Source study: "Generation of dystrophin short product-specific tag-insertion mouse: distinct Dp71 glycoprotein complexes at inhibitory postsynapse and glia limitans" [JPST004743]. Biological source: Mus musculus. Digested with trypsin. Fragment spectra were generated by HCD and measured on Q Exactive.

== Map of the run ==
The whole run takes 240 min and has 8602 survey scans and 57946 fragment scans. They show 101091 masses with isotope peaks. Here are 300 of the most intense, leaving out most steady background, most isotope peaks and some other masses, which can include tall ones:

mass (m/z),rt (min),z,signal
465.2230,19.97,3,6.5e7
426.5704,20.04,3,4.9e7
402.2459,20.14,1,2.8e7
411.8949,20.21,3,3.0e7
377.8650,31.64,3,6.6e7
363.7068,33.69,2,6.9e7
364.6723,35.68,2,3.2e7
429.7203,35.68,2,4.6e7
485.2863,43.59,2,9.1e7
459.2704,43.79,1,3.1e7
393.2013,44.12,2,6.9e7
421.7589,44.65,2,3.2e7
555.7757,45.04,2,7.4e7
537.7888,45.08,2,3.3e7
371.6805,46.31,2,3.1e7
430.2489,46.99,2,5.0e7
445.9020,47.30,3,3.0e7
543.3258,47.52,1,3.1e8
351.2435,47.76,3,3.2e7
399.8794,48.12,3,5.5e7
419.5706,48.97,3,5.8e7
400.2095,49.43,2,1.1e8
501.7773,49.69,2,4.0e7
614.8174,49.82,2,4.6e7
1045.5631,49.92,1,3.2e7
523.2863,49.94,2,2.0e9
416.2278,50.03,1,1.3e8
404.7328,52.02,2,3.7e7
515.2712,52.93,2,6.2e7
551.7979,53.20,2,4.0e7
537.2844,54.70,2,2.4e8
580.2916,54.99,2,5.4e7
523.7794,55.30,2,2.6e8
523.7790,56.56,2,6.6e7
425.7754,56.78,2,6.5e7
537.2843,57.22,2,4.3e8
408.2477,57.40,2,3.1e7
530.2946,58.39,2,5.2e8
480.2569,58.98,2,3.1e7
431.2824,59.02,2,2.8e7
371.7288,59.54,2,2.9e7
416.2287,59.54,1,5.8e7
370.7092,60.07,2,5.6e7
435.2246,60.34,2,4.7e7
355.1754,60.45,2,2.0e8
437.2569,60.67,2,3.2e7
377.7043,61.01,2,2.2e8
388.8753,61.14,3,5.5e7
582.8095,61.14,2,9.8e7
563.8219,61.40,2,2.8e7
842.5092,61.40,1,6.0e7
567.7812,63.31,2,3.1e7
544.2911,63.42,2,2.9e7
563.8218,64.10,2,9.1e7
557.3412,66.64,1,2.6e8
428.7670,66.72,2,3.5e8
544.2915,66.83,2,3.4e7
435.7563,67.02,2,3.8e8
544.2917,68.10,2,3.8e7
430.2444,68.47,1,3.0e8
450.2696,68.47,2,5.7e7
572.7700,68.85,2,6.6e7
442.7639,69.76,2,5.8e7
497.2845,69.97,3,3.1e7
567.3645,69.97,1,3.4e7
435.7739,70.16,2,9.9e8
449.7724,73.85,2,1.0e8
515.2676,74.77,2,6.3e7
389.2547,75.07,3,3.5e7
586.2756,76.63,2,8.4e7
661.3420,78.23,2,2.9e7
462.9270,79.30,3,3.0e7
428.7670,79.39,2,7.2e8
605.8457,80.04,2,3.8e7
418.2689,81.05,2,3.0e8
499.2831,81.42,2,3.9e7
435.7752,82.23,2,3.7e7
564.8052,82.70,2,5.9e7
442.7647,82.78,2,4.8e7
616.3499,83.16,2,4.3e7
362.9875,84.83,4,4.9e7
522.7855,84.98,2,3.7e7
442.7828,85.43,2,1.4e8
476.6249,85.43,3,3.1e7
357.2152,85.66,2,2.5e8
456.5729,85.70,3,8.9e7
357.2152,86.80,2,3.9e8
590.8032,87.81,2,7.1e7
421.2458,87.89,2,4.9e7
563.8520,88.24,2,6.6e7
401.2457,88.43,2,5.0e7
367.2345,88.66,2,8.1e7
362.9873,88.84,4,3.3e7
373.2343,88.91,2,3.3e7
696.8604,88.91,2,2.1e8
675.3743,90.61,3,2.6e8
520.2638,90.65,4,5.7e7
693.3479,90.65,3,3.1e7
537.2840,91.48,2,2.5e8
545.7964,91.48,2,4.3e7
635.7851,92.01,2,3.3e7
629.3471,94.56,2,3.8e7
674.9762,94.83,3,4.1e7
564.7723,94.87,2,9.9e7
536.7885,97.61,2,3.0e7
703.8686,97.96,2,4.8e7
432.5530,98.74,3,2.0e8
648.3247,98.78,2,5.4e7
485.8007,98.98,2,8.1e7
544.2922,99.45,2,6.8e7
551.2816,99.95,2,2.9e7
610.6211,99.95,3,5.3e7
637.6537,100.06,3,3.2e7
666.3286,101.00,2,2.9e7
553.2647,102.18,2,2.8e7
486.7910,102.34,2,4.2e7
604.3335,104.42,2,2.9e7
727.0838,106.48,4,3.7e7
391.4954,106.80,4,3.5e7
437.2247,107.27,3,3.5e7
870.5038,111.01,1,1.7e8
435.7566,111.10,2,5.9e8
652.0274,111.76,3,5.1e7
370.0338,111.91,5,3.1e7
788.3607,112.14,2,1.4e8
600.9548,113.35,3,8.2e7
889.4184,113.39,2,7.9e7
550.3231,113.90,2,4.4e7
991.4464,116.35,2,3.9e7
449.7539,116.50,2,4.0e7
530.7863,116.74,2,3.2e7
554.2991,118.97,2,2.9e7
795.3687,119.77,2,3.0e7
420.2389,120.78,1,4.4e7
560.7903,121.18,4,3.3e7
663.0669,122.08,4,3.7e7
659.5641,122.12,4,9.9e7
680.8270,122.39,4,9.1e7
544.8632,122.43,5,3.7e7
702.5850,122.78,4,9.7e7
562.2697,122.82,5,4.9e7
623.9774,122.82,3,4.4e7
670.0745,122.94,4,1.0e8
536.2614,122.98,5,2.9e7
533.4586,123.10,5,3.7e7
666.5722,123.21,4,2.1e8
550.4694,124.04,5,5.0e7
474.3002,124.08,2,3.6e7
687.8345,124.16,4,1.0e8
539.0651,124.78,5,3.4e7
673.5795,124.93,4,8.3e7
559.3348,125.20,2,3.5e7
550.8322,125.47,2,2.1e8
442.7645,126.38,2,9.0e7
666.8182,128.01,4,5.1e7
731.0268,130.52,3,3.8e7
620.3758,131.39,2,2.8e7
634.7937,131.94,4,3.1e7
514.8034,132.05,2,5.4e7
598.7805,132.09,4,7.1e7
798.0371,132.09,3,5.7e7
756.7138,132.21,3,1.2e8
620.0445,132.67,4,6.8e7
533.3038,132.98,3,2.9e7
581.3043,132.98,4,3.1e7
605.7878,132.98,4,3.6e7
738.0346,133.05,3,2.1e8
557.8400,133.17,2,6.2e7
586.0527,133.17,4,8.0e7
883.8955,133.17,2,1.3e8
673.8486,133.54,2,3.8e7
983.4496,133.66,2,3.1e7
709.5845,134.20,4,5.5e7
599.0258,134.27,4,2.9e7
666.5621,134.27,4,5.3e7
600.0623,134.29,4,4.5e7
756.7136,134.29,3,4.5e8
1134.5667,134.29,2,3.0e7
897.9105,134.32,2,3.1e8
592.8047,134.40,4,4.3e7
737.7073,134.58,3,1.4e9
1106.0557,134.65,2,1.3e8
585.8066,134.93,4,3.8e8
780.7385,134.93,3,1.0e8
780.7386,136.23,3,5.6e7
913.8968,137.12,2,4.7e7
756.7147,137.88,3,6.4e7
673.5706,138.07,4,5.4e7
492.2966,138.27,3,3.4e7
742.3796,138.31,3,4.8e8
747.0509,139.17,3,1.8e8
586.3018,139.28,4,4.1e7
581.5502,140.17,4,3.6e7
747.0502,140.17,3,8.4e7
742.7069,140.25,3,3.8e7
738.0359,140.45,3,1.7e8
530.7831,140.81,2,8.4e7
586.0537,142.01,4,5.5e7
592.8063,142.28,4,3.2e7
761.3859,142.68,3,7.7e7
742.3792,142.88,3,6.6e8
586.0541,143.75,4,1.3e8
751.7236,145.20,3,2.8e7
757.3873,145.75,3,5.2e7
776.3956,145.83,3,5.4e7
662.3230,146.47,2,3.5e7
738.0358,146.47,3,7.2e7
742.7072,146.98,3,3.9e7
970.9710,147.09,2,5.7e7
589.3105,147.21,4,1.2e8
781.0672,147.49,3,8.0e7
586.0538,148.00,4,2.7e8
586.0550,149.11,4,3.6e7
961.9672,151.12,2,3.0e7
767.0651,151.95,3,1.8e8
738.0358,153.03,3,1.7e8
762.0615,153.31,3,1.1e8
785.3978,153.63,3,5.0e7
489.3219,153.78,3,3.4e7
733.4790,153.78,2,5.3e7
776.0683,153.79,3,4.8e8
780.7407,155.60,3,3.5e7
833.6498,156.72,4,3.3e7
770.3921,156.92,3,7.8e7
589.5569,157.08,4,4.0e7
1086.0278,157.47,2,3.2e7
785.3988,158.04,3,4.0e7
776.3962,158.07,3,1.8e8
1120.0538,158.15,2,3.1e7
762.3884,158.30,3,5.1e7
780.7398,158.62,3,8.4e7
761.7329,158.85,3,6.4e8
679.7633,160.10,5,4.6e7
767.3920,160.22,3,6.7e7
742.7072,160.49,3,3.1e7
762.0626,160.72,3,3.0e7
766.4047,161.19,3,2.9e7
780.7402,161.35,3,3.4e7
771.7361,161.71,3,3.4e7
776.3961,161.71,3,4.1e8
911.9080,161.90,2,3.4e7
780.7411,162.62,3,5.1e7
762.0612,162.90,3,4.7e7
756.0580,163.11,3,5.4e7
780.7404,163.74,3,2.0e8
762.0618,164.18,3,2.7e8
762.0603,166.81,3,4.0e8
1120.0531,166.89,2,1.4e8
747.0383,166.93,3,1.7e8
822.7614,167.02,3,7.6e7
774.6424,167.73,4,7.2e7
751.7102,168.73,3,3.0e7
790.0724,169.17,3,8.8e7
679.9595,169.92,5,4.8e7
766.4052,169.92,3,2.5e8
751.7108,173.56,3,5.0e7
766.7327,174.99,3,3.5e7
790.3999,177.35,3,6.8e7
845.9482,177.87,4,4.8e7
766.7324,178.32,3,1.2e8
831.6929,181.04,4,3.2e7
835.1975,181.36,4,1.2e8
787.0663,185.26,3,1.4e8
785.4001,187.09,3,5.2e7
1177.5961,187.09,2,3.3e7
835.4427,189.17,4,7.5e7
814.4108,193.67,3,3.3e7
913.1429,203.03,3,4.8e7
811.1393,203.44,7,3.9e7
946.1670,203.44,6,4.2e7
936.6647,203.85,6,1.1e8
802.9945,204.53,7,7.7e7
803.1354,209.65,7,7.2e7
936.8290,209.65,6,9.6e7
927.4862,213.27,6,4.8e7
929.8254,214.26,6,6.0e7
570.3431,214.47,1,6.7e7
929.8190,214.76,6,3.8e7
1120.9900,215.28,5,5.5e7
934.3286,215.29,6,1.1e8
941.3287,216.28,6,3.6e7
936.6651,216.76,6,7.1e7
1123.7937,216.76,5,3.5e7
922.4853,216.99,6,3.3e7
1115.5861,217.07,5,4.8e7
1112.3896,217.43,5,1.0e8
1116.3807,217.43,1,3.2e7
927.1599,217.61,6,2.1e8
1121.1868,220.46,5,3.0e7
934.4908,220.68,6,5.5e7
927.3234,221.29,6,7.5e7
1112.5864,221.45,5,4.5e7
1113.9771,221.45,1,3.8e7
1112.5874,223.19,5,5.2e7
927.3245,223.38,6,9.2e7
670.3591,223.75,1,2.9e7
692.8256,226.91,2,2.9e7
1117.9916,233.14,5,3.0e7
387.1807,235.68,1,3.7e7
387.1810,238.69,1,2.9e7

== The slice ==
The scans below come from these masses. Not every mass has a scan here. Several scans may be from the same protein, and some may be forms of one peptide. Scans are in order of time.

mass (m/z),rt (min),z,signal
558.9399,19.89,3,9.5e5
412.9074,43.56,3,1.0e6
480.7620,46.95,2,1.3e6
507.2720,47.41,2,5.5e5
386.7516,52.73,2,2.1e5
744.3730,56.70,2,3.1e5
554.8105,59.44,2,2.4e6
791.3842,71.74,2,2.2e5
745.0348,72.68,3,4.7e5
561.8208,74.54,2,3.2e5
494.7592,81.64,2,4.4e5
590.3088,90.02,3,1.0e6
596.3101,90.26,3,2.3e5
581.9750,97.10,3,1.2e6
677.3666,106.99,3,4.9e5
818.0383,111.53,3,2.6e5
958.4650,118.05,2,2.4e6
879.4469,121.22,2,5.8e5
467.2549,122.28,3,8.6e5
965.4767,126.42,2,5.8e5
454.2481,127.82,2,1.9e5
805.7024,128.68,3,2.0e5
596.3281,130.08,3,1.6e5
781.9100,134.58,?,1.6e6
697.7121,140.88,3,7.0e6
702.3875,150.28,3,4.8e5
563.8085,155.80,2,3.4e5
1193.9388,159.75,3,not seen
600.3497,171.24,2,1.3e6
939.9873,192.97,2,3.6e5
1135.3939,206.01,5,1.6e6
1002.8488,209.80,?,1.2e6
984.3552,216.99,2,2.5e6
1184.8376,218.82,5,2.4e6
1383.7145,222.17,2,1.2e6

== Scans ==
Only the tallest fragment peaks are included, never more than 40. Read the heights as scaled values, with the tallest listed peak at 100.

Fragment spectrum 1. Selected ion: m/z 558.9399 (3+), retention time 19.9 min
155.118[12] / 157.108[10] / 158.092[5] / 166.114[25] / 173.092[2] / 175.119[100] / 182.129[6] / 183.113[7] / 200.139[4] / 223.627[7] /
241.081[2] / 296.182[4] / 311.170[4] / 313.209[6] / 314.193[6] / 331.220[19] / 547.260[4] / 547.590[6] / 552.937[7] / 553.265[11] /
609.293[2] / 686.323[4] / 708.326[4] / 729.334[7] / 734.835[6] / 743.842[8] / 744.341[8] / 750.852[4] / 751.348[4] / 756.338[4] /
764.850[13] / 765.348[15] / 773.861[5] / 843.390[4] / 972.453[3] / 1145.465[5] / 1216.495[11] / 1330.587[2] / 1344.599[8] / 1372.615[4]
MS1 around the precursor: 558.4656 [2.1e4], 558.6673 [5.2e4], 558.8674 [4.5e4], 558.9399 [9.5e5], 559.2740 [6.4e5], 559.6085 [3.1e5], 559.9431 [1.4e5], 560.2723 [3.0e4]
Candidate: EQAASVGTQVEEAAER (55%)
Fragment ions: y1-H2O at 157.11 | y1-NH3 at 158.09 | y1 at 175.12 | b2-NH3 at 241.08 | parent-H2O 3+ at 552.94 | parent-NH3 3+ at 553.27 | y6-H2O at 686.32 | b8 at 744.34

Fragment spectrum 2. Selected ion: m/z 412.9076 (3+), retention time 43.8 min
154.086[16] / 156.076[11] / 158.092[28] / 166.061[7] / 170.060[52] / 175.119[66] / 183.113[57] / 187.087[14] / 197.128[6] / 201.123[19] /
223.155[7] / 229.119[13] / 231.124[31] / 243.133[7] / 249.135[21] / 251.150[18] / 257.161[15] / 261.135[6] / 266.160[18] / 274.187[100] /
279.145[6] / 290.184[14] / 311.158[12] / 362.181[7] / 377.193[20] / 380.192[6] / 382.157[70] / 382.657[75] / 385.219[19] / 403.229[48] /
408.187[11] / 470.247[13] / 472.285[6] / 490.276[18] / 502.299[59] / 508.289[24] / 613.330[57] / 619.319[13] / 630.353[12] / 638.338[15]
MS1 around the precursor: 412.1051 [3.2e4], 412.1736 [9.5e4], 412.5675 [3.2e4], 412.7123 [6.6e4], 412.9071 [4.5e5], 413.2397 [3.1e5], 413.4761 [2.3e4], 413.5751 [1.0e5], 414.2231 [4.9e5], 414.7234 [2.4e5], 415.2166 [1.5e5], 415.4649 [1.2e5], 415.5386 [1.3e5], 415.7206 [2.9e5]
Candidate: KHLEVQVEVR (99%)
Fragment ions: y1-NH3 at 158.09 | y1 at 175.12 | internal-EV-CO at 201.12 | internal-HL-CO at 223.16 | internal-EV at 229.12 | internal-LE at 243.13 | b2-NH3 at 249.14 | internal-HL at 251.15 | y2-NH3 at 257.16 | b2 at 266.16 | y2 at 274.19 | internal-HLE-H2O at 362.18 | internal-HLE at 380.19 | y3-H2O at 385.22 | y3 at 403.23 | b4-H2O at 490.28 | y4 at 502.30 | b4 at 508.29 | y5-NH3 at 613.33 | y5 at 630.35

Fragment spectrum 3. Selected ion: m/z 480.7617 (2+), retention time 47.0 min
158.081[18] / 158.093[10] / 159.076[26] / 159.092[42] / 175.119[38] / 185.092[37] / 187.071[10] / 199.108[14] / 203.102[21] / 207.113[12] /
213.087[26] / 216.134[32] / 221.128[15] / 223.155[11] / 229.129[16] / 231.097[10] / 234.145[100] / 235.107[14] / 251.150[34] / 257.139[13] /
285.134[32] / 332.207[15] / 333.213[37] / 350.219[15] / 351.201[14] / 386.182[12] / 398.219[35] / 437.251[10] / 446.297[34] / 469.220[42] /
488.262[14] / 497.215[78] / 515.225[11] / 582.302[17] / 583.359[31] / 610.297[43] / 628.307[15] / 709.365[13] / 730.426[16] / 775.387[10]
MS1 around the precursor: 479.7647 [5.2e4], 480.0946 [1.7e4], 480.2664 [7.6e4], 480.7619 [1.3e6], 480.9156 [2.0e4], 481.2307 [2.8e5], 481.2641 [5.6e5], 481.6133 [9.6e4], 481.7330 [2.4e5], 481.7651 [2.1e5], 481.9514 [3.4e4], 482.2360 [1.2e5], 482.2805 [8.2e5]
Candidate: ETFHLVSK (99%)
Fragment ions: a2 at 203.10 | b2-H2O at 213.09 | y2-H2O at 216.13 | internal-HL-CO at 223.16 | b2 at 231.10 | y2 at 234.15 | internal-HL at 251.15 | internal-FH-CO at 257.14 | internal-FH at 285.13 | y3 at 333.21 | internal-HLV at 350.22 | internal-TFH at 386.18 | internal-FHL at 398.22 | internal-HLVS at 437.25 | y4 at 446.30 | b4-H2O at 497.22 | b4 at 515.23 | y5 at 583.36 | b5-H2O at 610.30 | b5 at 628.31 | b6-H2O at 709.37 | y6 at 730.43

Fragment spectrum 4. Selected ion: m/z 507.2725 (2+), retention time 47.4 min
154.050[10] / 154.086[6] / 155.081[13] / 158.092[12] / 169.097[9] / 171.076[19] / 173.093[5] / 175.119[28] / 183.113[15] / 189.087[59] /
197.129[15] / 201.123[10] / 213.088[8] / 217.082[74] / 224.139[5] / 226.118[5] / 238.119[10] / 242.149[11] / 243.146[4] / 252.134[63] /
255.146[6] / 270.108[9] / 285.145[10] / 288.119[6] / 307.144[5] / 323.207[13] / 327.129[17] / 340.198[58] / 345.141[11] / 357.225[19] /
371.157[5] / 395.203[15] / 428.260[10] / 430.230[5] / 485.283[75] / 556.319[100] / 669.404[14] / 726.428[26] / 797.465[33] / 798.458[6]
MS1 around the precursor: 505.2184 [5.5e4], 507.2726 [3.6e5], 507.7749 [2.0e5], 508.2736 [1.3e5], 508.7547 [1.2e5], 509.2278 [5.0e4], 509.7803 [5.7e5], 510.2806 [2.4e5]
Candidate: SEAGLAGAPAR(me) (65%)
Fragment ions: internal-AP at 169.10 | a2 at 189.09 | b2 at 217.08 | internal-GAP at 226.12 | internal-AGL at 242.15 | y5 2+ at 243.15 | b3-H2O at 270.11 | b3 at 288.12 | b4-H2O at 327.13 | y3-NH3 at 340.20 | b4 at 345.14 | y3 at 357.23 | y4 at 428.26 | y5 at 485.28 | y6 at 556.32 | y7 at 669.40 | y8 at 726.43 | y9 at 797.47

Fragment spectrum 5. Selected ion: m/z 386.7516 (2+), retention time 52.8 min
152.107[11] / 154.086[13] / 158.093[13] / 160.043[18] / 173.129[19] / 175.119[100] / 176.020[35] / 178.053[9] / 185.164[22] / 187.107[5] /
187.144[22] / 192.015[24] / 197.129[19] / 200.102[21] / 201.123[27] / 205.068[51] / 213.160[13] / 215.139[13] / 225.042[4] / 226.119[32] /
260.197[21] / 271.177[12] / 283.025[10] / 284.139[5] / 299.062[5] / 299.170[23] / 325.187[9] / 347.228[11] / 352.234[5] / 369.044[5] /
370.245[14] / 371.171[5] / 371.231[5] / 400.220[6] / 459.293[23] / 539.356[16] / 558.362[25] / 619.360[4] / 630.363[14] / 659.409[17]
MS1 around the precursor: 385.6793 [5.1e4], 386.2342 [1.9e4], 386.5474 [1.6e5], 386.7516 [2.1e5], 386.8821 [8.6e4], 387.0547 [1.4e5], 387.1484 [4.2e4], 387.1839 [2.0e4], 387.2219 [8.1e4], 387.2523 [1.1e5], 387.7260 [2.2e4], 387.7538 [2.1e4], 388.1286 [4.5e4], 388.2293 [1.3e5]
Candidate: none found

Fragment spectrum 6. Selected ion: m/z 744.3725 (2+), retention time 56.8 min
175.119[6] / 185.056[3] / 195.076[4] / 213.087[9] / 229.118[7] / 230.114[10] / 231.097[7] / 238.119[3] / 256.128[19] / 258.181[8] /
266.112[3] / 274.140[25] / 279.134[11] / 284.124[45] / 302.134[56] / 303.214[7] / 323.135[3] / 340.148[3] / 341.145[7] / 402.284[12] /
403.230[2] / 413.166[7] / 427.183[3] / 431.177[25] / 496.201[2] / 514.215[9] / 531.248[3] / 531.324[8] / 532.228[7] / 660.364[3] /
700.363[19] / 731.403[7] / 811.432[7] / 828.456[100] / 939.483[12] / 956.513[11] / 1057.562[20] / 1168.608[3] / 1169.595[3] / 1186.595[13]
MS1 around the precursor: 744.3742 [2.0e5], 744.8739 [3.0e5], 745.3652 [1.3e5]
Candidate: (fo)-SSVETQPAEEVRK (80%)
Fragment ions: b2-H2O at 185.06 | internal-ET-H2O at 213.09 | internal-VE at 229.12 | internal-TQ at 230.11 | internal-ET at 231.10 | a3 at 274.14 | b3-H2O at 284.12 | b3 at 302.13 | y2 at 303.21 | y3 at 402.28 | b4-H2O at 413.17 | internal-PAEE at 427.18 | b4 at 431.18 | b5-H2O at 514.22 | y4 at 531.32 | b5 at 532.23 | y5 at 660.36 | y6 at 731.40 | y7-NH3 at 811.43 | y7 at 828.46 | y8-NH3 at 939.48 | y8 at 956.51 | y9 at 1057.56 | y10 at 1186.60

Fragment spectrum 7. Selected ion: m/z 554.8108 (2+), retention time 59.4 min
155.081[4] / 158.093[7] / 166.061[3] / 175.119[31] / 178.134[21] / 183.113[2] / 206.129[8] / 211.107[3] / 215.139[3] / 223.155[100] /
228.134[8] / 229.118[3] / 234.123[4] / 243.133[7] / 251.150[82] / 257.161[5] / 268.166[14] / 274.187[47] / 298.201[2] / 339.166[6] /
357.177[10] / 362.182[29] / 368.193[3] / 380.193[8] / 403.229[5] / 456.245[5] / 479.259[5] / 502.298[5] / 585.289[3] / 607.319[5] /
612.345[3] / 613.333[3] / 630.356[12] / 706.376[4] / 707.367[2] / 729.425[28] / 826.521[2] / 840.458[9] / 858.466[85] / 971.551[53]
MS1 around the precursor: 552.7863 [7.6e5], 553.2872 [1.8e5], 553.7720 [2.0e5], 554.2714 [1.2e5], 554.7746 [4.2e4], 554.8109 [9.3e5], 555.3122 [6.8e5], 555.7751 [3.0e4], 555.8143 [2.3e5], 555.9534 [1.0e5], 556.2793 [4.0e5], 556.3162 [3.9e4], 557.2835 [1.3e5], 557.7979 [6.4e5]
Against scan 2, the neutral mass is about 128.09 Da lighter. Recurring here: scan 2's y1, y2, y3, y4 and y5. Moved by the same mass: that scan's b4 to 380.19 (b3 here).
Candidate: HLEVQVEVR (99%)
Fragment ions: y1-NH3 at 158.09 | y1 at 175.12 | internal-EV-H2O at 211.11 | internal-LE-CO at 215.14 | a2 at 223.16 | internal-VQ at 228.13 | internal-EV at 229.12 | internal-LE at 243.13 | b2 at 251.15 | y2-NH3 at 257.16 | y2 at 274.19 | internal-EVQ-H2O at 339.17 | internal-EVQ at 357.18 | b3-H2O at 362.18 | b3 at 380.19 | y3 at 403.23 | internal-EVQV at 456.25 | b4 at 479.26 | y4 at 502.30 | b5 at 607.32 | y5-H2O at 612.35 | y5-NH3 at 613.33 | y5 at 630.36 | y6 at 729.43 | y7-H2O at 840.46 | y7 at 858.47 | y8 at 971.55

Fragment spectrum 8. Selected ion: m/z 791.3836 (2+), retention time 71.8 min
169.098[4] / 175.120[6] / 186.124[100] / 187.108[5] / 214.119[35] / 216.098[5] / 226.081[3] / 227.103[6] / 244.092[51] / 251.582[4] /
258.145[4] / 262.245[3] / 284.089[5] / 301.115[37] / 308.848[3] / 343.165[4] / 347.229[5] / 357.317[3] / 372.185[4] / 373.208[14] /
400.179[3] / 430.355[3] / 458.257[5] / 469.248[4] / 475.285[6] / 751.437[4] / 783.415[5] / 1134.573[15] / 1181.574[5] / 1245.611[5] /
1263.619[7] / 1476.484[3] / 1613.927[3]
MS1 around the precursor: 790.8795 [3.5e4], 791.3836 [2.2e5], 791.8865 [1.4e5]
Candidate: unknown

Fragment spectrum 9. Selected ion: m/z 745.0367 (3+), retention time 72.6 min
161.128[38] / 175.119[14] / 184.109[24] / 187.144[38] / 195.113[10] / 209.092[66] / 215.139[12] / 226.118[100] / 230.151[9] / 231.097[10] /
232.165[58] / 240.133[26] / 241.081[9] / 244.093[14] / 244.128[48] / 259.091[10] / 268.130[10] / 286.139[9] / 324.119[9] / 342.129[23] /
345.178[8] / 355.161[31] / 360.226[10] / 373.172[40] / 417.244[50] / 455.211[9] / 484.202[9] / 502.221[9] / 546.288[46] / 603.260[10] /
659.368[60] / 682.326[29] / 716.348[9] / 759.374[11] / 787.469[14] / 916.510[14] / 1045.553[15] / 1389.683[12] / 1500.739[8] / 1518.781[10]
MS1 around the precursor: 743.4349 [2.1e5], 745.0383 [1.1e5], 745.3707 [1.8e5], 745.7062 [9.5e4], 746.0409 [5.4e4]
Candidate: unassigned

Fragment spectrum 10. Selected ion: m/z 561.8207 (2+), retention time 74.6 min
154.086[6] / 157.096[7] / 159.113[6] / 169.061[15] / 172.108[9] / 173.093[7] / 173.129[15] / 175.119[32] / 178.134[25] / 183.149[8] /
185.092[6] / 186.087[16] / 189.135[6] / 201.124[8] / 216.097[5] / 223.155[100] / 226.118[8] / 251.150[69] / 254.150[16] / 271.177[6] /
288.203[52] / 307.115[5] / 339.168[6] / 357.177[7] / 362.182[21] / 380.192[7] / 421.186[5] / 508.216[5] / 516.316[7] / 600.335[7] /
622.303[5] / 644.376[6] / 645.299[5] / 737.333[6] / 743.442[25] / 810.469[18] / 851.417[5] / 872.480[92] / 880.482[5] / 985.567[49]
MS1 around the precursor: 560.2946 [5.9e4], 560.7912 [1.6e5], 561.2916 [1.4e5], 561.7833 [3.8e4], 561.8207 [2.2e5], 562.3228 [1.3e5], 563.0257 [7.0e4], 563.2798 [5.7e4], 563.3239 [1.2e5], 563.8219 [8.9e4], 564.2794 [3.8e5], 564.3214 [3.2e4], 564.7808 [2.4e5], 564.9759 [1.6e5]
Relative to scan 7, this peptide measures about 14.02 Da heavier. Shared peaks include that scan's b2 and b3. Shifted by that mass: scan 7's y1 to 189.14, y2 to 288.20, y4 to 516.32, y5 to 644.38, y6 to 743.44.
Candidate: HLEVQVEVR(me) (85%)
Fragment ions: y1-NH3 at 172.11 | y1 at 189.14 | a2 at 223.16 | b2 at 251.15 | y2-NH3 at 271.18 | y2 at 288.20 | internal-EVQ-H2O at 339.17 | internal-EVQ at 357.18 | b3-H2O at 362.18 | b3 at 380.19 | y4 at 516.32 | y5 at 644.38 | y6 at 743.44 | y7 at 872.48 | y8 at 985.57

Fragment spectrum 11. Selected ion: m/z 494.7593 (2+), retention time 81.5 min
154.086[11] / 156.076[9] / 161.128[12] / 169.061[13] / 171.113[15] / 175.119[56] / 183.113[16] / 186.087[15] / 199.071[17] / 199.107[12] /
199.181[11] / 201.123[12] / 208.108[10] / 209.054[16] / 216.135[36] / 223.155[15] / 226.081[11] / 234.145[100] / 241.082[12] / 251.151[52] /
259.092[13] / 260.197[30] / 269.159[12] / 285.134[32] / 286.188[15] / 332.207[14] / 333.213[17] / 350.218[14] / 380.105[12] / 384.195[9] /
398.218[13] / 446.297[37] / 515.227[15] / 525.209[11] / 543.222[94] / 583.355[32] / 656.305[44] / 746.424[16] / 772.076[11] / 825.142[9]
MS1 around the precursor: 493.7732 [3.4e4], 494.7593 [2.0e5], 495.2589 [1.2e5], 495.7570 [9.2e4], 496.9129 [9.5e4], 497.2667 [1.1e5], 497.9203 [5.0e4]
Relative to scan 3, this peptide measures about 28.00 Da heavier. The peaks in common include scan 3's y2, y3, y4 and y5. Moved by the same mass: that scan's b2 to 259.09, b4 to 543.22, b5 to 656.31.
Candidate: (fo)-ETFHLVSK (80%) or ET(fo)FHLVSK (10%)
These differ only in where the modification sits.
Fragment ions for the leading candidate: y2-H2O at 216.14 | internal-HL-CO at 223.16 | y2 at 234.15 | b2-H2O at 241.08 | internal-HL at 251.15 | b2 at 259.09 | internal-FH at 285.13 | y3 at 333.21 | internal-HLV at 350.22 | internal-FHL at 398.22 | y4 at 446.30 | a4 at 515.23 | b4-H2O at 525.21 | b4 at 543.22 | y5 at 583.36 | b5 at 656.31

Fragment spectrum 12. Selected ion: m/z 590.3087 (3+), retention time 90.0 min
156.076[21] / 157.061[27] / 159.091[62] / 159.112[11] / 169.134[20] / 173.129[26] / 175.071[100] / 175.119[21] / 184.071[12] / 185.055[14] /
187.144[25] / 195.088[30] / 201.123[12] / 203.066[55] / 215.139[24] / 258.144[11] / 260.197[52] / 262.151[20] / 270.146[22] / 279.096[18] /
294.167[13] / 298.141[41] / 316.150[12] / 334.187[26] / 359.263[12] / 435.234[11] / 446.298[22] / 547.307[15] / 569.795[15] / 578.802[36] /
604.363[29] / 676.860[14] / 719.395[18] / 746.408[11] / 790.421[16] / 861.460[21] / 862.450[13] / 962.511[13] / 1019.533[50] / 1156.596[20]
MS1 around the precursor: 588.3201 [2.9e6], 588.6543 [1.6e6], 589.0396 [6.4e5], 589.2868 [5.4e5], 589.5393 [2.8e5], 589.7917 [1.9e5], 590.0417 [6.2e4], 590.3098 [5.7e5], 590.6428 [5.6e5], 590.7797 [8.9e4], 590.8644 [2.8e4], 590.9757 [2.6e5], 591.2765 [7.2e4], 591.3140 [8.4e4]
Candidate: DSLTPVHGTAADSASVLK (99%)
Fragment ions: internal-SL-CO at 173.13 | a2 at 175.07 | b2-H2O at 185.06 | internal-HG at 195.09 | internal-SL at 201.12 | b2 at 203.07 | y4-NH3 2+ at 215.14 | internal-ASV at 258.14 | y2 at 260.20 | b3-H2O at 298.14 | b3 at 316.15 | internal-PVH at 334.19 | y3 at 359.26 | internal-TPVH at 435.23 | y4 at 446.30 | y12-H2O 2+ at 569.80 | y12 2+ at 578.80 | y6 at 604.36 | y14 2+ at 676.86 | y7 at 719.40 | y8 at 790.42 | y9 at 861.46 | y10 at 962.51 | y11 at 1019.53 | y12 at 1156.60

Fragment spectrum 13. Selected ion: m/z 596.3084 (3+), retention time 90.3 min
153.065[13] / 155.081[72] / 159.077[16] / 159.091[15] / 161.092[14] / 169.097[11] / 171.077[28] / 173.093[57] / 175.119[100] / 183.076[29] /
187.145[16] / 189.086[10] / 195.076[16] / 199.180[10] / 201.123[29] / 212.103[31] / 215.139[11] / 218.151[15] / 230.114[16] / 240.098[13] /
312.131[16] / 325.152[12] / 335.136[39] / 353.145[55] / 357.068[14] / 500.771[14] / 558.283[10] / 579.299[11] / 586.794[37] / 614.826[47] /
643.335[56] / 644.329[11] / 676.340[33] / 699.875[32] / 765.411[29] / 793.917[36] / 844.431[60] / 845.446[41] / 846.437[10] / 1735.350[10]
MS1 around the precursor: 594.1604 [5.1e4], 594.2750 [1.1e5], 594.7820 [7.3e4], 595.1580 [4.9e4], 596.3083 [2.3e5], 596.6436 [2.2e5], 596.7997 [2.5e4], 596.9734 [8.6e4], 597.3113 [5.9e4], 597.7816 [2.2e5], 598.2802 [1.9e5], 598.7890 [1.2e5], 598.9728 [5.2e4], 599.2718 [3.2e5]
Candidate: EASTLID(cam)RPAPQFER (70%)
Fragment ions: internal-AS at 159.08 | internal-ST-CO at 161.09 | internal-PA at 169.10 | internal-ST-H2O at 171.08 | a2 at 173.09 | y1 at 175.12 | b2-H2O at 183.08 | internal-TL-CO at 187.15 | internal-ST at 189.09 | internal-TL at 215.14 | y8 2+ at 500.77 | y9 2+ at 586.79 | y10 2+ at 643.34 | y5 at 676.34 | y11 2+ at 699.88 | y13 2+ at 793.92 | y7 at 844.43

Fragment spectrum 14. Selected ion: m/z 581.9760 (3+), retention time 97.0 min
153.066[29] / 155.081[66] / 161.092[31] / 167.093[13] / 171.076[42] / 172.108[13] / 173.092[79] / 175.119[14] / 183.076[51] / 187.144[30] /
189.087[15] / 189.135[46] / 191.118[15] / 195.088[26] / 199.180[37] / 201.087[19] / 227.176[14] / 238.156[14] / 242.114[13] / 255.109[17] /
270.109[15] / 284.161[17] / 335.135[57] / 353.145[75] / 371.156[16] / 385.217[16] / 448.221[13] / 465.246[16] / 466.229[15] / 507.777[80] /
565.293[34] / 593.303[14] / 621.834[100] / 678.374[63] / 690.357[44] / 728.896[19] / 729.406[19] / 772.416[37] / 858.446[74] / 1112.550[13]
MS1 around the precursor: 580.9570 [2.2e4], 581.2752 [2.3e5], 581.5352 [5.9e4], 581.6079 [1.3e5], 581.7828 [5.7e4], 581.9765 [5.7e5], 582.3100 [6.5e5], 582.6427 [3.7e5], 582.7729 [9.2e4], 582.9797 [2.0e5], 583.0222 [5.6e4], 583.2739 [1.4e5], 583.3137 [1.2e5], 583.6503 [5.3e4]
Candidate: EASTLIDRPAPQFER(me) (75%) or EASTLIDRPAPQFE(me)R (15%)
These differ only in where the modification sits.
Fragment ions for the leading candidate: internal-ST-CO at 161.09 | internal-ST-H2O at 171.08 | y1-NH3 at 172.11 | a2 at 173.09 | b2-H2O at 183.08 | internal-ST at 189.09 | y1 at 189.14 | internal-LI-CO at 199.18 | b2 at 201.09 | internal-LI at 227.18 | b3-H2O at 270.11 | b4-H2O at 371.16 | internal-IDR at 385.22 | y3-NH3 at 448.22 | y3 at 465.25 | y8 2+ at 507.78 | y9 2+ at 565.29 | y4 at 593.30 | y10 2+ at 621.83 | y11 2+ at 678.37 | y5 at 690.36 | y12 2+ at 728.90 | y13 2+ at 772.42 | y7 at 858.45 | y9-NH3 at 1112.55

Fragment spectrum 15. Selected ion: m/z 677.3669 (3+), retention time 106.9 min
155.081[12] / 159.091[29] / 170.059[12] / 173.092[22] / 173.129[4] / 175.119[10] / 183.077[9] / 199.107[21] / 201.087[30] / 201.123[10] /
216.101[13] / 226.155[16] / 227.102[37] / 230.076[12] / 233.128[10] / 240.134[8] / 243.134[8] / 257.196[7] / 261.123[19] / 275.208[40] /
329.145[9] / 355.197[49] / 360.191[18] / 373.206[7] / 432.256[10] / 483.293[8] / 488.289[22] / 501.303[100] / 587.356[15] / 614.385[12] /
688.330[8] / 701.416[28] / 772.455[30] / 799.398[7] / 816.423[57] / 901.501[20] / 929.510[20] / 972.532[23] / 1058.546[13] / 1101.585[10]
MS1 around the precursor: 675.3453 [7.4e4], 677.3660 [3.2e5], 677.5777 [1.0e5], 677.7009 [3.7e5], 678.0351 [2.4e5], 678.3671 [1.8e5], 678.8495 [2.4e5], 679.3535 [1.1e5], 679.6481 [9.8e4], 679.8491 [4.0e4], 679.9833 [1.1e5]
Candidate: KPYVVNDLEAEASLPEKK (99%)
Fragment ions: internal-EA-CO at 173.09 | internal-SL-CO at 173.13 | internal-EA-H2O at 183.08 | internal-PE-CO at 199.11 | internal-EA at 201.09 | internal-SL at 201.12 | b2 at 226.16 | internal-PE at 227.10 | internal-ND at 230.08 | internal-PY-CO at 233.13 | internal-LE at 243.13 | y2-H2O at 257.20 | internal-PY at 261.12 | y2 at 275.21 | internal-VND at 329.15 | internal-PEK at 355.20 | internal-PYV at 360.19 | y4-H2O at 483.29 | b4 at 488.29 | y4 at 501.30 | b5 at 587.36 | y5 at 614.39 | internal-PYVVND at 688.33 | y6 at 701.42 | y7 at 772.46 | b7-NH3 at 799.40 | b7 at 816.42 | y8 at 901.50 | b8 at 929.51 | y9 at 972.53 | b9 at 1058.55 | y10 at 1101.59

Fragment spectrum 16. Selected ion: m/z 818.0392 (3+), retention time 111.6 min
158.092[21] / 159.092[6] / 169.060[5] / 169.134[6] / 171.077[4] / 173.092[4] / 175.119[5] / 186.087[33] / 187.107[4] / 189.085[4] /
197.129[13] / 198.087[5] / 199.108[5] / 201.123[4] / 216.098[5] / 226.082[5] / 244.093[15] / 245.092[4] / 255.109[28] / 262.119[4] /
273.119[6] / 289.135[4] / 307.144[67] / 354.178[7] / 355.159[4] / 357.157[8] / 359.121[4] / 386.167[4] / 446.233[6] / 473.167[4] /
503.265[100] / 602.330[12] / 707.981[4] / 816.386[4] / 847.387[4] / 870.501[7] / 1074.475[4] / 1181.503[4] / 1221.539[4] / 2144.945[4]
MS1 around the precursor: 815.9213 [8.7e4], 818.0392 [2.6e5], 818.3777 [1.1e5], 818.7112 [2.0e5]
Candidate: NASVQDAATNSTAFNENDVPVC(cam)K (90%)
Fragment ions: a2 at 158.09 | b2-NH3 at 169.06 | internal-VP-CO at 169.13 | internal-ST-H2O at 171.08 | internal-AT at 173.09 | b2 at 186.09 | internal-SV at 187.11 | internal-ST at 189.09 | internal-VP at 197.13 | internal-TN-H2O at 198.09 | internal-TN at 216.10 | internal-QD at 244.09 | b3-H2O at 255.11 | internal-FN at 262.12 | b3 at 273.12 | y2-H2O at 289.14 | y2 at 307.14 | b4-H2O at 354.18 | b4-NH3 at 355.16 | internal-PVC(cam) at 357.16 | internal-END at 359.12 | internal-QDAA at 386.17 | y4 at 503.27 | y5 at 602.33 | y9 at 1074.48 | y10 at 1221.54

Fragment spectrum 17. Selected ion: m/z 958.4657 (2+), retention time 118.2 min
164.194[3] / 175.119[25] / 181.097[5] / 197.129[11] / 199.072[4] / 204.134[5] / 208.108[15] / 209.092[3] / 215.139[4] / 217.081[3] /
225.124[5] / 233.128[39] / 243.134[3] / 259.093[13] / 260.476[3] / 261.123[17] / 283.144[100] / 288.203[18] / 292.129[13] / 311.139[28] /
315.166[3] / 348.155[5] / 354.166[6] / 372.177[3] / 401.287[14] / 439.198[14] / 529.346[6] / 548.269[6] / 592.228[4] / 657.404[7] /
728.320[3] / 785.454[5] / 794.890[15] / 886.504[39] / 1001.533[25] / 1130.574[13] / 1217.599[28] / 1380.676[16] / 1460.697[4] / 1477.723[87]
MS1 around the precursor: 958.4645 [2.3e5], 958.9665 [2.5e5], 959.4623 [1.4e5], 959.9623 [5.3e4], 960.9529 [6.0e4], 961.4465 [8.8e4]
Candidate: FYQPYSEDTQQQIIR (99%)
Fragment ions: y1 at 175.12 | internal-SE-H2O at 199.07 | internal-SE at 217.08 | internal-PY-CO at 233.13 | internal-PY at 261.12 | a2 at 283.14 | y2 at 288.20 | internal-YQ at 292.13 | b2 at 311.14 | internal-PYS at 348.16 | y3 at 401.29 | b3 at 439.20 | y4 at 529.35 | internal-PYSED at 592.23 | y5 at 657.40 | y6 at 785.45 | y13-NH3 2+ at 794.89 | y7 at 886.50 | y8 at 1001.53 | y9 at 1130.57 | y10 at 1217.60 | y11 at 1380.68 | y12-NH3 at 1460.70 | y12 at 1477.72

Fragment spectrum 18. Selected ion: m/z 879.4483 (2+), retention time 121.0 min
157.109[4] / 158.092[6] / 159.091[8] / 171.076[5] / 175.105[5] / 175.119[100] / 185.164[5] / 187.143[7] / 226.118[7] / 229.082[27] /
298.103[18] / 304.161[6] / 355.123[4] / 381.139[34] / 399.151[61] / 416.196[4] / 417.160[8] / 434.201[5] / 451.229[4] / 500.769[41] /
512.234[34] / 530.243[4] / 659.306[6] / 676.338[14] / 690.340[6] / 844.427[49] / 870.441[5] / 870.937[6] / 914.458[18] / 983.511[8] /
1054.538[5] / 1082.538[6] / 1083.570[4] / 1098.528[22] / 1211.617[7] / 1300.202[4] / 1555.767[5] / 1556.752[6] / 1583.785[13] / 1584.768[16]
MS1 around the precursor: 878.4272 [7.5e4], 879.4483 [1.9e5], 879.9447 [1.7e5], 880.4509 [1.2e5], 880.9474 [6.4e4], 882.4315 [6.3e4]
Candidate: (fo)-EASTLIDRPAPQFER (85%)
Fragment ions: y1-H2O at 157.11 | y1-NH3 at 158.09 | y1 at 175.12 | internal-PQ at 226.12 | b2 at 229.08 | b3-H2O at 298.10 | y2 at 304.16 | b4-H2O at 399.15 | b4 at 417.16 | y3-NH3 at 434.20 | y3 at 451.23 | y8 2+ at 500.77 | b5-H2O at 512.23 | b5 at 530.24 | y5-NH3 at 659.31 | y5 at 676.34 | y7 at 844.43 | parent-H2O 2+ at 870.44 | parent-NH3 2+ at 870.94 | b8 at 914.46 | y8-NH3 at 983.51 | b10 at 1082.54 | y9-NH3 at 1098.53 | y10-NH3 at 1211.62 | a14 at 1555.77 | b14 at 1583.79

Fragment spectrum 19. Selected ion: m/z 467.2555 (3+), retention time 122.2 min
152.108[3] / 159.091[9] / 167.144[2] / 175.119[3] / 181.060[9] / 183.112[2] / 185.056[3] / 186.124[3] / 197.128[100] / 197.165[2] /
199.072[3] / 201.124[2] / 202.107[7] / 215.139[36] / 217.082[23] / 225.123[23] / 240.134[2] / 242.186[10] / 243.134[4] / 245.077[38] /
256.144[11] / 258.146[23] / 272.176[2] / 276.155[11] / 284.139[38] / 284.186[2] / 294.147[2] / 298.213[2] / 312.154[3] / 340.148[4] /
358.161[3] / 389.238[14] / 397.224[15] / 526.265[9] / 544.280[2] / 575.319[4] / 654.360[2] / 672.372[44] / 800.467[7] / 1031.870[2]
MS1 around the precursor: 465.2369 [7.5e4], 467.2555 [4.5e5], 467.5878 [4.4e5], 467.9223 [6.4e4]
Candidate: ELDELKPWIEK (99%)
Fragment ions: imm. W at 159.09 | a2 at 215.14 | b2-H2O at 225.12 | b2 at 243.13 | y2-H2O at 258.15 | y2 at 276.16 | b3-H2O at 340.15 | b3 at 358.16 | y3 at 389.24 | internal-PWI at 397.22 | internal-PWIE at 526.27 | y4 at 575.32 | y5-H2O at 654.36 | y5 at 672.37 | y6 at 800.47

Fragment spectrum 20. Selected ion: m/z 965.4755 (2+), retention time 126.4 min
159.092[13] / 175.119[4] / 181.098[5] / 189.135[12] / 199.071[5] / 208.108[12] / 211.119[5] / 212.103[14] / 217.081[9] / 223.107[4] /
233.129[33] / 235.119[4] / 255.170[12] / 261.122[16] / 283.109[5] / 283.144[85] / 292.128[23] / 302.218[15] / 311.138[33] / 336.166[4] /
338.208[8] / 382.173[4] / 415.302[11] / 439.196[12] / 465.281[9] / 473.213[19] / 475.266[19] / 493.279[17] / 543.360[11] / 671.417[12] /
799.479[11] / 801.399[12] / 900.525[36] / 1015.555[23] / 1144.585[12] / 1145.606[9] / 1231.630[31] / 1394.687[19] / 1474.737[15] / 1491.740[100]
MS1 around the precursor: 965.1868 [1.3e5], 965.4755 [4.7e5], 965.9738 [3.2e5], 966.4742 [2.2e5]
Against scan 17, this peptide measures about 14.02 Da heavier. Shared peaks include scan 17's b2 and b3. Moved by the same mass: that scan's y1 to 189.14, y2 to 302.22, y3 to 415.30, y4 to 543.36, y5 to 671.42.
Candidate: FYQPYSEDTQQQIIR(me) (90%)
Fragment ions: y1 at 189.14 | internal-SE-H2O at 199.07 | internal-SE at 217.08 | internal-PY-CO at 233.13 | internal-PY at 261.12 | a2 at 283.14 | internal-YQ at 292.13 | y2 at 302.22 | b2 at 311.14 | y3 at 415.30 | b3 at 439.20 | y4 at 543.36 | y5 at 671.42 | y6 at 799.48 | y13-H2O 2+ at 801.40 | y7 at 900.53 | y8 at 1015.56 | y9 at 1144.59 | y10 at 1231.63 | y11 at 1394.69 | y12 at 1491.74

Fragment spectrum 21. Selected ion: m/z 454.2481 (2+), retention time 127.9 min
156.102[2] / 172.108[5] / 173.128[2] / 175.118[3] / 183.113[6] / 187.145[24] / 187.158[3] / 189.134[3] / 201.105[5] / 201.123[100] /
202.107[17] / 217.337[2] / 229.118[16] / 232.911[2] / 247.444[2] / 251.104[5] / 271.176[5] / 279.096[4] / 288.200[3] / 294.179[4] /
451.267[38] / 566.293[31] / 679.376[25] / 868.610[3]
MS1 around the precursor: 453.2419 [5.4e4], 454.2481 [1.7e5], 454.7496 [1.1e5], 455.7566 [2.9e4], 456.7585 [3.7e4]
Candidate: DLIDYVR(me) (90%)
Fragment ions: y1-NH3 at 172.11 | y1 at 189.13 | a2 at 201.12 | b2 at 229.12 | internal-DY-CO at 251.10 | y2-NH3 at 271.18 | internal-DY at 279.10 | y2 at 288.20 | y3 at 451.27 | y4 at 566.29 | y5 at 679.38

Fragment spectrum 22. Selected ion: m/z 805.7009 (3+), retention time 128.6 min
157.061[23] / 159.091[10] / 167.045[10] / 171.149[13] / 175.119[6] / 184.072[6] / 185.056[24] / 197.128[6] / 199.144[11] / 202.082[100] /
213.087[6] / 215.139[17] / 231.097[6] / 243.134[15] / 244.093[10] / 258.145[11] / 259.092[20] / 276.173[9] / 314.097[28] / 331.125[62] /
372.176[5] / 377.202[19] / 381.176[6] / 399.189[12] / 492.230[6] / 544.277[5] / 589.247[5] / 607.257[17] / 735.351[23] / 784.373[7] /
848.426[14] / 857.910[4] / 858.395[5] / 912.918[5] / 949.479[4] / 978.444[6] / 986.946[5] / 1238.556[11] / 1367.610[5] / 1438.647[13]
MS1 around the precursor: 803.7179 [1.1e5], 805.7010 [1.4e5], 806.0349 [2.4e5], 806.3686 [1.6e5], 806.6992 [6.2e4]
Candidate: SNELEEFKAEC(cam)ETLKDDTEK (99%)
Fragment ions: b2-H2O at 184.07 | b2-NH3 at 185.06 | internal-TL-H2O at 197.13 | b2 at 202.08 | internal-ET-H2O at 213.09 | internal-TL at 215.14 | internal-ET at 231.10 | internal-EL at 243.13 | internal-NE at 244.09 | y2-H2O at 258.15 | internal-EE at 259.09 | b3-NH3 at 314.10 | b3 at 331.13 | internal-ELE at 372.18 | y3 at 377.20 | y4 at 492.23 | y5-H2O at 589.25 | y5 at 607.26 | y6 at 735.35 | y15-H2O 2+ at 912.92 | y8 at 949.48 | y10 at 1238.56 | y11 at 1367.61 | y12 at 1438.65

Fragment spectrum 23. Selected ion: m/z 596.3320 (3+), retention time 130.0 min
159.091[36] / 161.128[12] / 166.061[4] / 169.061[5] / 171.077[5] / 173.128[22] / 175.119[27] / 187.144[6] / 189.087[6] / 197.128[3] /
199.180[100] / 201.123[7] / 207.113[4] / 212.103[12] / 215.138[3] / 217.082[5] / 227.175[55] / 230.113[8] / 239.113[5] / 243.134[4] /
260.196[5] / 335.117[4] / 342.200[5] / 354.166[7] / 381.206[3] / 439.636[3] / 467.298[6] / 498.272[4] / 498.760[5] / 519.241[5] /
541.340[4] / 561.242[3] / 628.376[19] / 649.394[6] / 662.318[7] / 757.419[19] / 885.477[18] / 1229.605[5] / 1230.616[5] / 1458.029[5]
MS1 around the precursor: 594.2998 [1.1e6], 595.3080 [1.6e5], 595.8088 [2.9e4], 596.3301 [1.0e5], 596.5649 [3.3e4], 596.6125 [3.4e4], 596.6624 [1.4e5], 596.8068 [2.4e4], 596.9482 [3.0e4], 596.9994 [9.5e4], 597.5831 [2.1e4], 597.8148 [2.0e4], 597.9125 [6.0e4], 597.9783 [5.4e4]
Candidate: no reliable match

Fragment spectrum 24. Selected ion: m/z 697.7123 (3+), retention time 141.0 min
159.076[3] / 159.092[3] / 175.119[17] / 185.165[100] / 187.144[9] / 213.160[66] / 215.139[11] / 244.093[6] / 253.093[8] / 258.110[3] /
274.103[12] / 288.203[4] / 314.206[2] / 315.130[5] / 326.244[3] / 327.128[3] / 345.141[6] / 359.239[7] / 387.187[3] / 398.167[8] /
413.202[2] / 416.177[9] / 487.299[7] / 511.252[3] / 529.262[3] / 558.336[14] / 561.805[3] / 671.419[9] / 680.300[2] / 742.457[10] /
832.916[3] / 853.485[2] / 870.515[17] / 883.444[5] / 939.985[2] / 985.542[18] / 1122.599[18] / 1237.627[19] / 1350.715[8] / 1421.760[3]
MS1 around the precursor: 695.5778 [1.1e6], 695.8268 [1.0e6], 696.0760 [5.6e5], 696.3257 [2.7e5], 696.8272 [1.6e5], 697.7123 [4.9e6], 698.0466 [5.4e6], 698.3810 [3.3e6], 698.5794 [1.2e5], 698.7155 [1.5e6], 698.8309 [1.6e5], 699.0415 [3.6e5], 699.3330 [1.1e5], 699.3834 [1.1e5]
Candidate: IVITGDAALDHDQALAQAIR (99%)
Fragment ions: internal-TG at 159.08 | y1 at 175.12 | a2 at 185.17 | internal-IT-CO at 187.14 | b2 at 213.16 | internal-IT at 215.14 | internal-DQ at 244.09 | internal-DH at 253.09 | internal-DAA at 258.11 | internal-TGD at 274.10 | y2 at 288.20 | internal-VIT at 314.21 | internal-DQA at 315.13 | b3 at 326.24 | internal-TGDA at 345.14 | y3 at 359.24 | internal-ITGD at 387.19 | y4 at 487.30 | y5 at 558.34 | y10 2+ at 561.81 | y6 at 671.42 | y7 at 742.46 | y16 2+ at 832.92 | y8-NH3 at 853.49 | y8 at 870.52 | y17 2+ at 883.44 | y18 2+ at 939.99 | y9 at 985.54 | y10 at 1122.60 | y11 at 1237.63 | y12 at 1350.72 | y13 at 1421.76

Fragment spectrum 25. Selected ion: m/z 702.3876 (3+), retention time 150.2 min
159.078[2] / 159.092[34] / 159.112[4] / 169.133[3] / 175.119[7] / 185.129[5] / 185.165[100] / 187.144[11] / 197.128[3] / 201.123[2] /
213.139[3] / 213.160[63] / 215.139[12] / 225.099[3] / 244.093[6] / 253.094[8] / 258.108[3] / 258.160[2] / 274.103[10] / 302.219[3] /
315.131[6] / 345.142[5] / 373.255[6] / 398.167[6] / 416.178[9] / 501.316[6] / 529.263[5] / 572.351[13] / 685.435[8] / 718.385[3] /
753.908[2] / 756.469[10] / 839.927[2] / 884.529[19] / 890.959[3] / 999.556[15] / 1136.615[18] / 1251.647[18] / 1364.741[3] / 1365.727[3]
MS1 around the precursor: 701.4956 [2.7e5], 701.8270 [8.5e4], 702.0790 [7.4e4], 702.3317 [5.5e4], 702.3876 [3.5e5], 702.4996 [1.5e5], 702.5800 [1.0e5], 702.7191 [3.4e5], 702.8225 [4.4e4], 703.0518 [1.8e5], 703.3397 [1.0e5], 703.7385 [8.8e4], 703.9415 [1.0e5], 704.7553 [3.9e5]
Against scan 24, this peptide measures about 14.03 Da heavier. The peaks in common include scan 24's b2. Shifted by that mass: that scan's y3 to 373.26, y4 to 501.32, y5 to 572.35, y6 to 685.44, y7 to 756.47.
Candidate: IVITGDAALDHDQALAQAIR(me) (65%)
Fragment ions: internal-TG at 159.08 | internal-AL at 185.13 | a2 at 185.17 | internal-IT-CO at 187.14 | internal-IT-H2O at 197.13 | b2 at 213.16 | internal-IT at 215.14 | internal-DH-CO at 225.10 | internal-DQ at 244.09 | internal-DH at 253.09 | internal-DAA at 258.11 | internal-TGD at 274.10 | y2 at 302.22 | internal-DQA at 315.13 | internal-TGDA at 345.14 | y3 at 373.26 | y4 at 501.32 | y5 at 572.35 | y6 at 685.44 | y13 2+ at 718.39 | y14 2+ at 753.91 | y7 at 756.47 | y16 2+ at 839.93 | y8 at 884.53 | y9 at 999.56 | y10 at 1136.62 | y11 at 1251.65

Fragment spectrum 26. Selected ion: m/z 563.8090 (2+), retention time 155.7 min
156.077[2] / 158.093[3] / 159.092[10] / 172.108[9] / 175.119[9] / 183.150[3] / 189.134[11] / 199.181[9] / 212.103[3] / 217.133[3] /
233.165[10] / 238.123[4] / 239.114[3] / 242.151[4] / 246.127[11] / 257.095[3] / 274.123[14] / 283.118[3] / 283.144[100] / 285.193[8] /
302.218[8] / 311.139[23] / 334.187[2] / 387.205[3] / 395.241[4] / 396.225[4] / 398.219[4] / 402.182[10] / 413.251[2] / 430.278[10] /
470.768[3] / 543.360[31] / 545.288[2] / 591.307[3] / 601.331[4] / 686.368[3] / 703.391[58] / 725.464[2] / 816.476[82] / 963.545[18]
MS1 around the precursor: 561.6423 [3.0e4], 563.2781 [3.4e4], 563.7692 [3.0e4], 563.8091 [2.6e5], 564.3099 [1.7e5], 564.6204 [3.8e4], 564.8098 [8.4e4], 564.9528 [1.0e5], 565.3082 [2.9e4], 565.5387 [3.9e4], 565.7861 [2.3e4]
Candidate: YFLC(cam)LQLR(me) (85%)
Fragment ions: y1-NH3 at 172.11 | y1 at 189.13 | internal-LQ at 242.15 | internal-LC(cam)-CO at 246.13 | internal-LC(cam) at 274.12 | a2 at 283.14 | y2-NH3 at 285.19 | y2 at 302.22 | b2 at 311.14 | internal-LC(cam)L at 387.21 | a3 at 396.23 | internal-C(cam)LQ at 402.18 | y3-NH3 at 413.25 | y3 at 430.28 | y4 at 543.36 | y5-NH3 at 686.37 | y5 at 703.39 | y6 at 816.48 | y7 at 963.55

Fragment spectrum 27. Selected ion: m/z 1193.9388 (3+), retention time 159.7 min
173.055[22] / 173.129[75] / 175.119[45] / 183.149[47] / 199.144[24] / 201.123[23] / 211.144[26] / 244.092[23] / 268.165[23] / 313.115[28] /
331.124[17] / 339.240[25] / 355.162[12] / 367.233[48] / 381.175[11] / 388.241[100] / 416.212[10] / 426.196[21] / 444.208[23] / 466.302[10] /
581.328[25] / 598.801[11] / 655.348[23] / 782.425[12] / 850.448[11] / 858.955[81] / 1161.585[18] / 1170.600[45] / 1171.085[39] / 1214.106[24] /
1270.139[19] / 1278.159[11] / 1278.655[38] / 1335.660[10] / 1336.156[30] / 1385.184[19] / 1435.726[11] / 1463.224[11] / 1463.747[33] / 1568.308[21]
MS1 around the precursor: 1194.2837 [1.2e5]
Candidate: SLDGAPIGVVDQSPPGEGSVPGPGVISYTTIQDGRR isolated at M+1 (90%)
Fragment ions: internal-DG at 173.06 | a2 at 173.13 | y1 at 175.12 | internal-PI-CO at 183.15 | internal-VV at 199.14 | b2 at 201.12 | internal-PI at 211.14 | internal-DQ at 244.09 | internal-PIG at 268.17 | internal-DQS-H2O at 313.12 | internal-DQS at 331.12 | b4-H2O at 355.16 | internal-PIGV at 367.23 | internal-PPGE at 381.18 | y3 at 388.24 | a5 at 416.21 | b5-H2O at 426.20 | b5 at 444.21 | internal-PIGVV at 466.30 | internal-PIGVVD at 581.33 | y10 2+ at 598.80 | y11 2+ at 655.35 | y16-NH3 2+ at 850.45 | y16 2+ at 858.96 | y23-H2O 2+ at 1161.59 | y23 2+ at 1170.60 | y24 2+ at 1214.11 | y25 2+ at 1278.16 | y25 2+ isotope at 1278.66 | y26 2+ at 1335.66 | y26 2+ isotope at 1336.16 | y27 2+ at 1385.18 | y29 2+ at 1463.22 | y31 2+ at 1568.31

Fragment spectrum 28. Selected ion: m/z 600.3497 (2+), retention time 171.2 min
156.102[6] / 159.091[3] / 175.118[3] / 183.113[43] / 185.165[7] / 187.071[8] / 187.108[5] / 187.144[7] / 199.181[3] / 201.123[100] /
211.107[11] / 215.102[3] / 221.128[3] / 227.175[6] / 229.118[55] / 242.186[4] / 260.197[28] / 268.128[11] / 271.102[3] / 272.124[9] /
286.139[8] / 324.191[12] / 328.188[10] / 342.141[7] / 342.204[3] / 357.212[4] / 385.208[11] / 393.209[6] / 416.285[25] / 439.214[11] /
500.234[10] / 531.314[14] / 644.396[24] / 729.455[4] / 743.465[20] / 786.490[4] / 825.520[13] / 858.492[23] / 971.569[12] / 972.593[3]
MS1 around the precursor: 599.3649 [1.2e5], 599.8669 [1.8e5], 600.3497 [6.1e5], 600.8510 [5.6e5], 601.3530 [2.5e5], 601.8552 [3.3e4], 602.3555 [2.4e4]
Candidate: EVLDVLDGVLK (99%)
Fragment ions: internal-DV-CO at 187.11 | a2 at 201.12 | b2-H2O at 211.11 | internal-DV at 215.10 | b2 at 229.12 | y2-H2O at 242.19 | y2 at 260.20 | internal-DGV at 272.12 | internal-LDG at 286.14 | b3-H2O at 324.19 | internal-VLD at 328.19 | b3 at 342.20 | internal-VLDG at 385.21 | y4 at 416.29 | b4-H2O at 439.21 | y5 at 531.31 | y6 at 644.40 | y7 at 743.47 | y8 at 858.49 | y9 at 971.57

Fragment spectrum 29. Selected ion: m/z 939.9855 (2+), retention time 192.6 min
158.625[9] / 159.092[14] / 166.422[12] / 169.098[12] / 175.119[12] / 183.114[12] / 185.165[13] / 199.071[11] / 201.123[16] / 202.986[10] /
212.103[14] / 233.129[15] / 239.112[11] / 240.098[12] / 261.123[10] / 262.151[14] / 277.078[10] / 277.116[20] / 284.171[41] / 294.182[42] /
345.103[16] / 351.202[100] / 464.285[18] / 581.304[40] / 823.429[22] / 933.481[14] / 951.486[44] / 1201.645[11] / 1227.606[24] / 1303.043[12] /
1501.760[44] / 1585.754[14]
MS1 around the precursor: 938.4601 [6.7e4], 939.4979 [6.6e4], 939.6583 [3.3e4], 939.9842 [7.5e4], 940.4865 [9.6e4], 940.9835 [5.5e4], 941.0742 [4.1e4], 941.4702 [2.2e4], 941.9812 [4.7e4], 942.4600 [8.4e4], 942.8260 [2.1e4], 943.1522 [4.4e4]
Candidate: (fo)-VRPAELEQFESTIGFK (85%)
Fragment ions: internal-PA at 169.10 | internal-FE at 277.12 | b2 at 284.17 | y2 at 294.18 | y3 at 351.20 | y4 at 464.29 | b5 at 581.30 | b7 at 823.43 | b8-H2O at 933.48 | b8 at 951.49 | b10 at 1227.61

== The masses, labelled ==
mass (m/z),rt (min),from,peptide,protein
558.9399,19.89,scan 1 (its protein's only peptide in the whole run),EQAASVGTQVEEAAER (uncertain),"Trim56, if the peptide is right (rests on one peptide)"
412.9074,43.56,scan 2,KHLEVQVEVR,Epb41l2
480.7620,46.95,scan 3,ETFHLVSK,Ap3s1
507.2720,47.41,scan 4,SEAGLAGAPAR(me) (uncertain),"Ap3s1, if the peptide is right"
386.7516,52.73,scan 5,not assigned,-
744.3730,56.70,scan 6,(fo)-SSVETQPAEEVRK (uncertain),"Epb41l2, if the peptide is right"
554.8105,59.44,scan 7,HLEVQVEVR,Epb41l2
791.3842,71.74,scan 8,not assigned,-
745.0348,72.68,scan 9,not assigned,-
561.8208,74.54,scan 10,HLEVQVEVR(me),Epb41l2
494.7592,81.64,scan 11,(fo)-ETFHLVSK (site uncertain),Ap3s1
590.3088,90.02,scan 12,DSLTPVHGTAADSASVLK,Epb41l5
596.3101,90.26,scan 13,EASTLID(cam)RPAPQFER (uncertain),"Epb41l2, if the peptide is right"
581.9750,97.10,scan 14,EASTLIDRPAPQFER(me) (site uncertain),Epb41l2
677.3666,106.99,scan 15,KPYVVNDLEAEASLPEKK,Nop16
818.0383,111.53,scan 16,NASVQDAATNSTAFNENDVPVC(cam)K,Epb41l5
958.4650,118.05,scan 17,FYQPYSEDTQQQIIR,Ap3s1
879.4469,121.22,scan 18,(fo)-EASTLIDRPAPQFER,Epb41l2
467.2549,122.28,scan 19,ELDELKPWIEK,Prpf3
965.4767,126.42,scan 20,FYQPYSEDTQQQIIR(me),Ap3s1
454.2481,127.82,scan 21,DLIDYVR(me),Nop16
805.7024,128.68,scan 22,SNELEEFKAEC(cam)ETLKDDTEK,Epb41l5
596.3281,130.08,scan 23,not assigned,-
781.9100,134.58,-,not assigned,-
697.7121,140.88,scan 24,IVITGDAALDHDQALAQAIR,Epb41l2
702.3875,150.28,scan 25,IVITGDAALDHDQALAQAIR(me) (uncertain),"Epb41l2, if the peptide is right"
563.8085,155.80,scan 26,YFLC(cam)LQLR(me),Epb41l2
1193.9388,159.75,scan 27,SLDGAPIGVVDQSPPGEGSVPGPGVISYTTIQDGRR isolated at M+1,Epb41l2
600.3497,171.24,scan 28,EVLDVLDGVLK,Mrps27
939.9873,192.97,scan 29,(fo)-VRPAELEQFESTIGFK,Epb41l2
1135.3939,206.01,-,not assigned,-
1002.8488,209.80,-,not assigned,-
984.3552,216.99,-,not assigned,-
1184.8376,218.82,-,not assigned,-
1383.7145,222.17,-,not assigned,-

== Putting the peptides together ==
- Scans 2, 7, 10, 14, 18, 24, 26, 27 and 29: 7 peptides of Band 4.1-like protein 2 (Epb41l2, O70318). These scans cover residues 135-144, 304-311, 452-467, 520-534, 543-578 and 941-960 of its 988 residues. Scans 6, 13 and 25 may belong here too.
- Scans 3, 11, 17 and 20: 2 peptides of AP-3 complex subunit sigma-1 (Ap3s1, Q9DCR2). These scans cover residues 19-41 of its 193 residues. Scan 4 may belong here too.
- Scans 12, 16 and 22: 3 peptides of Band 4.1-like protein 5 (Epb41l5, Q8BGS1). These scans cover residues 488-507 and 587-627 of its 731 residues.
- Scans 15 and 21: 2 peptides of Nucleolar protein 16 (Nop16, Q9CPT5). These scans cover residues 90-107 and 114-120 of its 178 residues.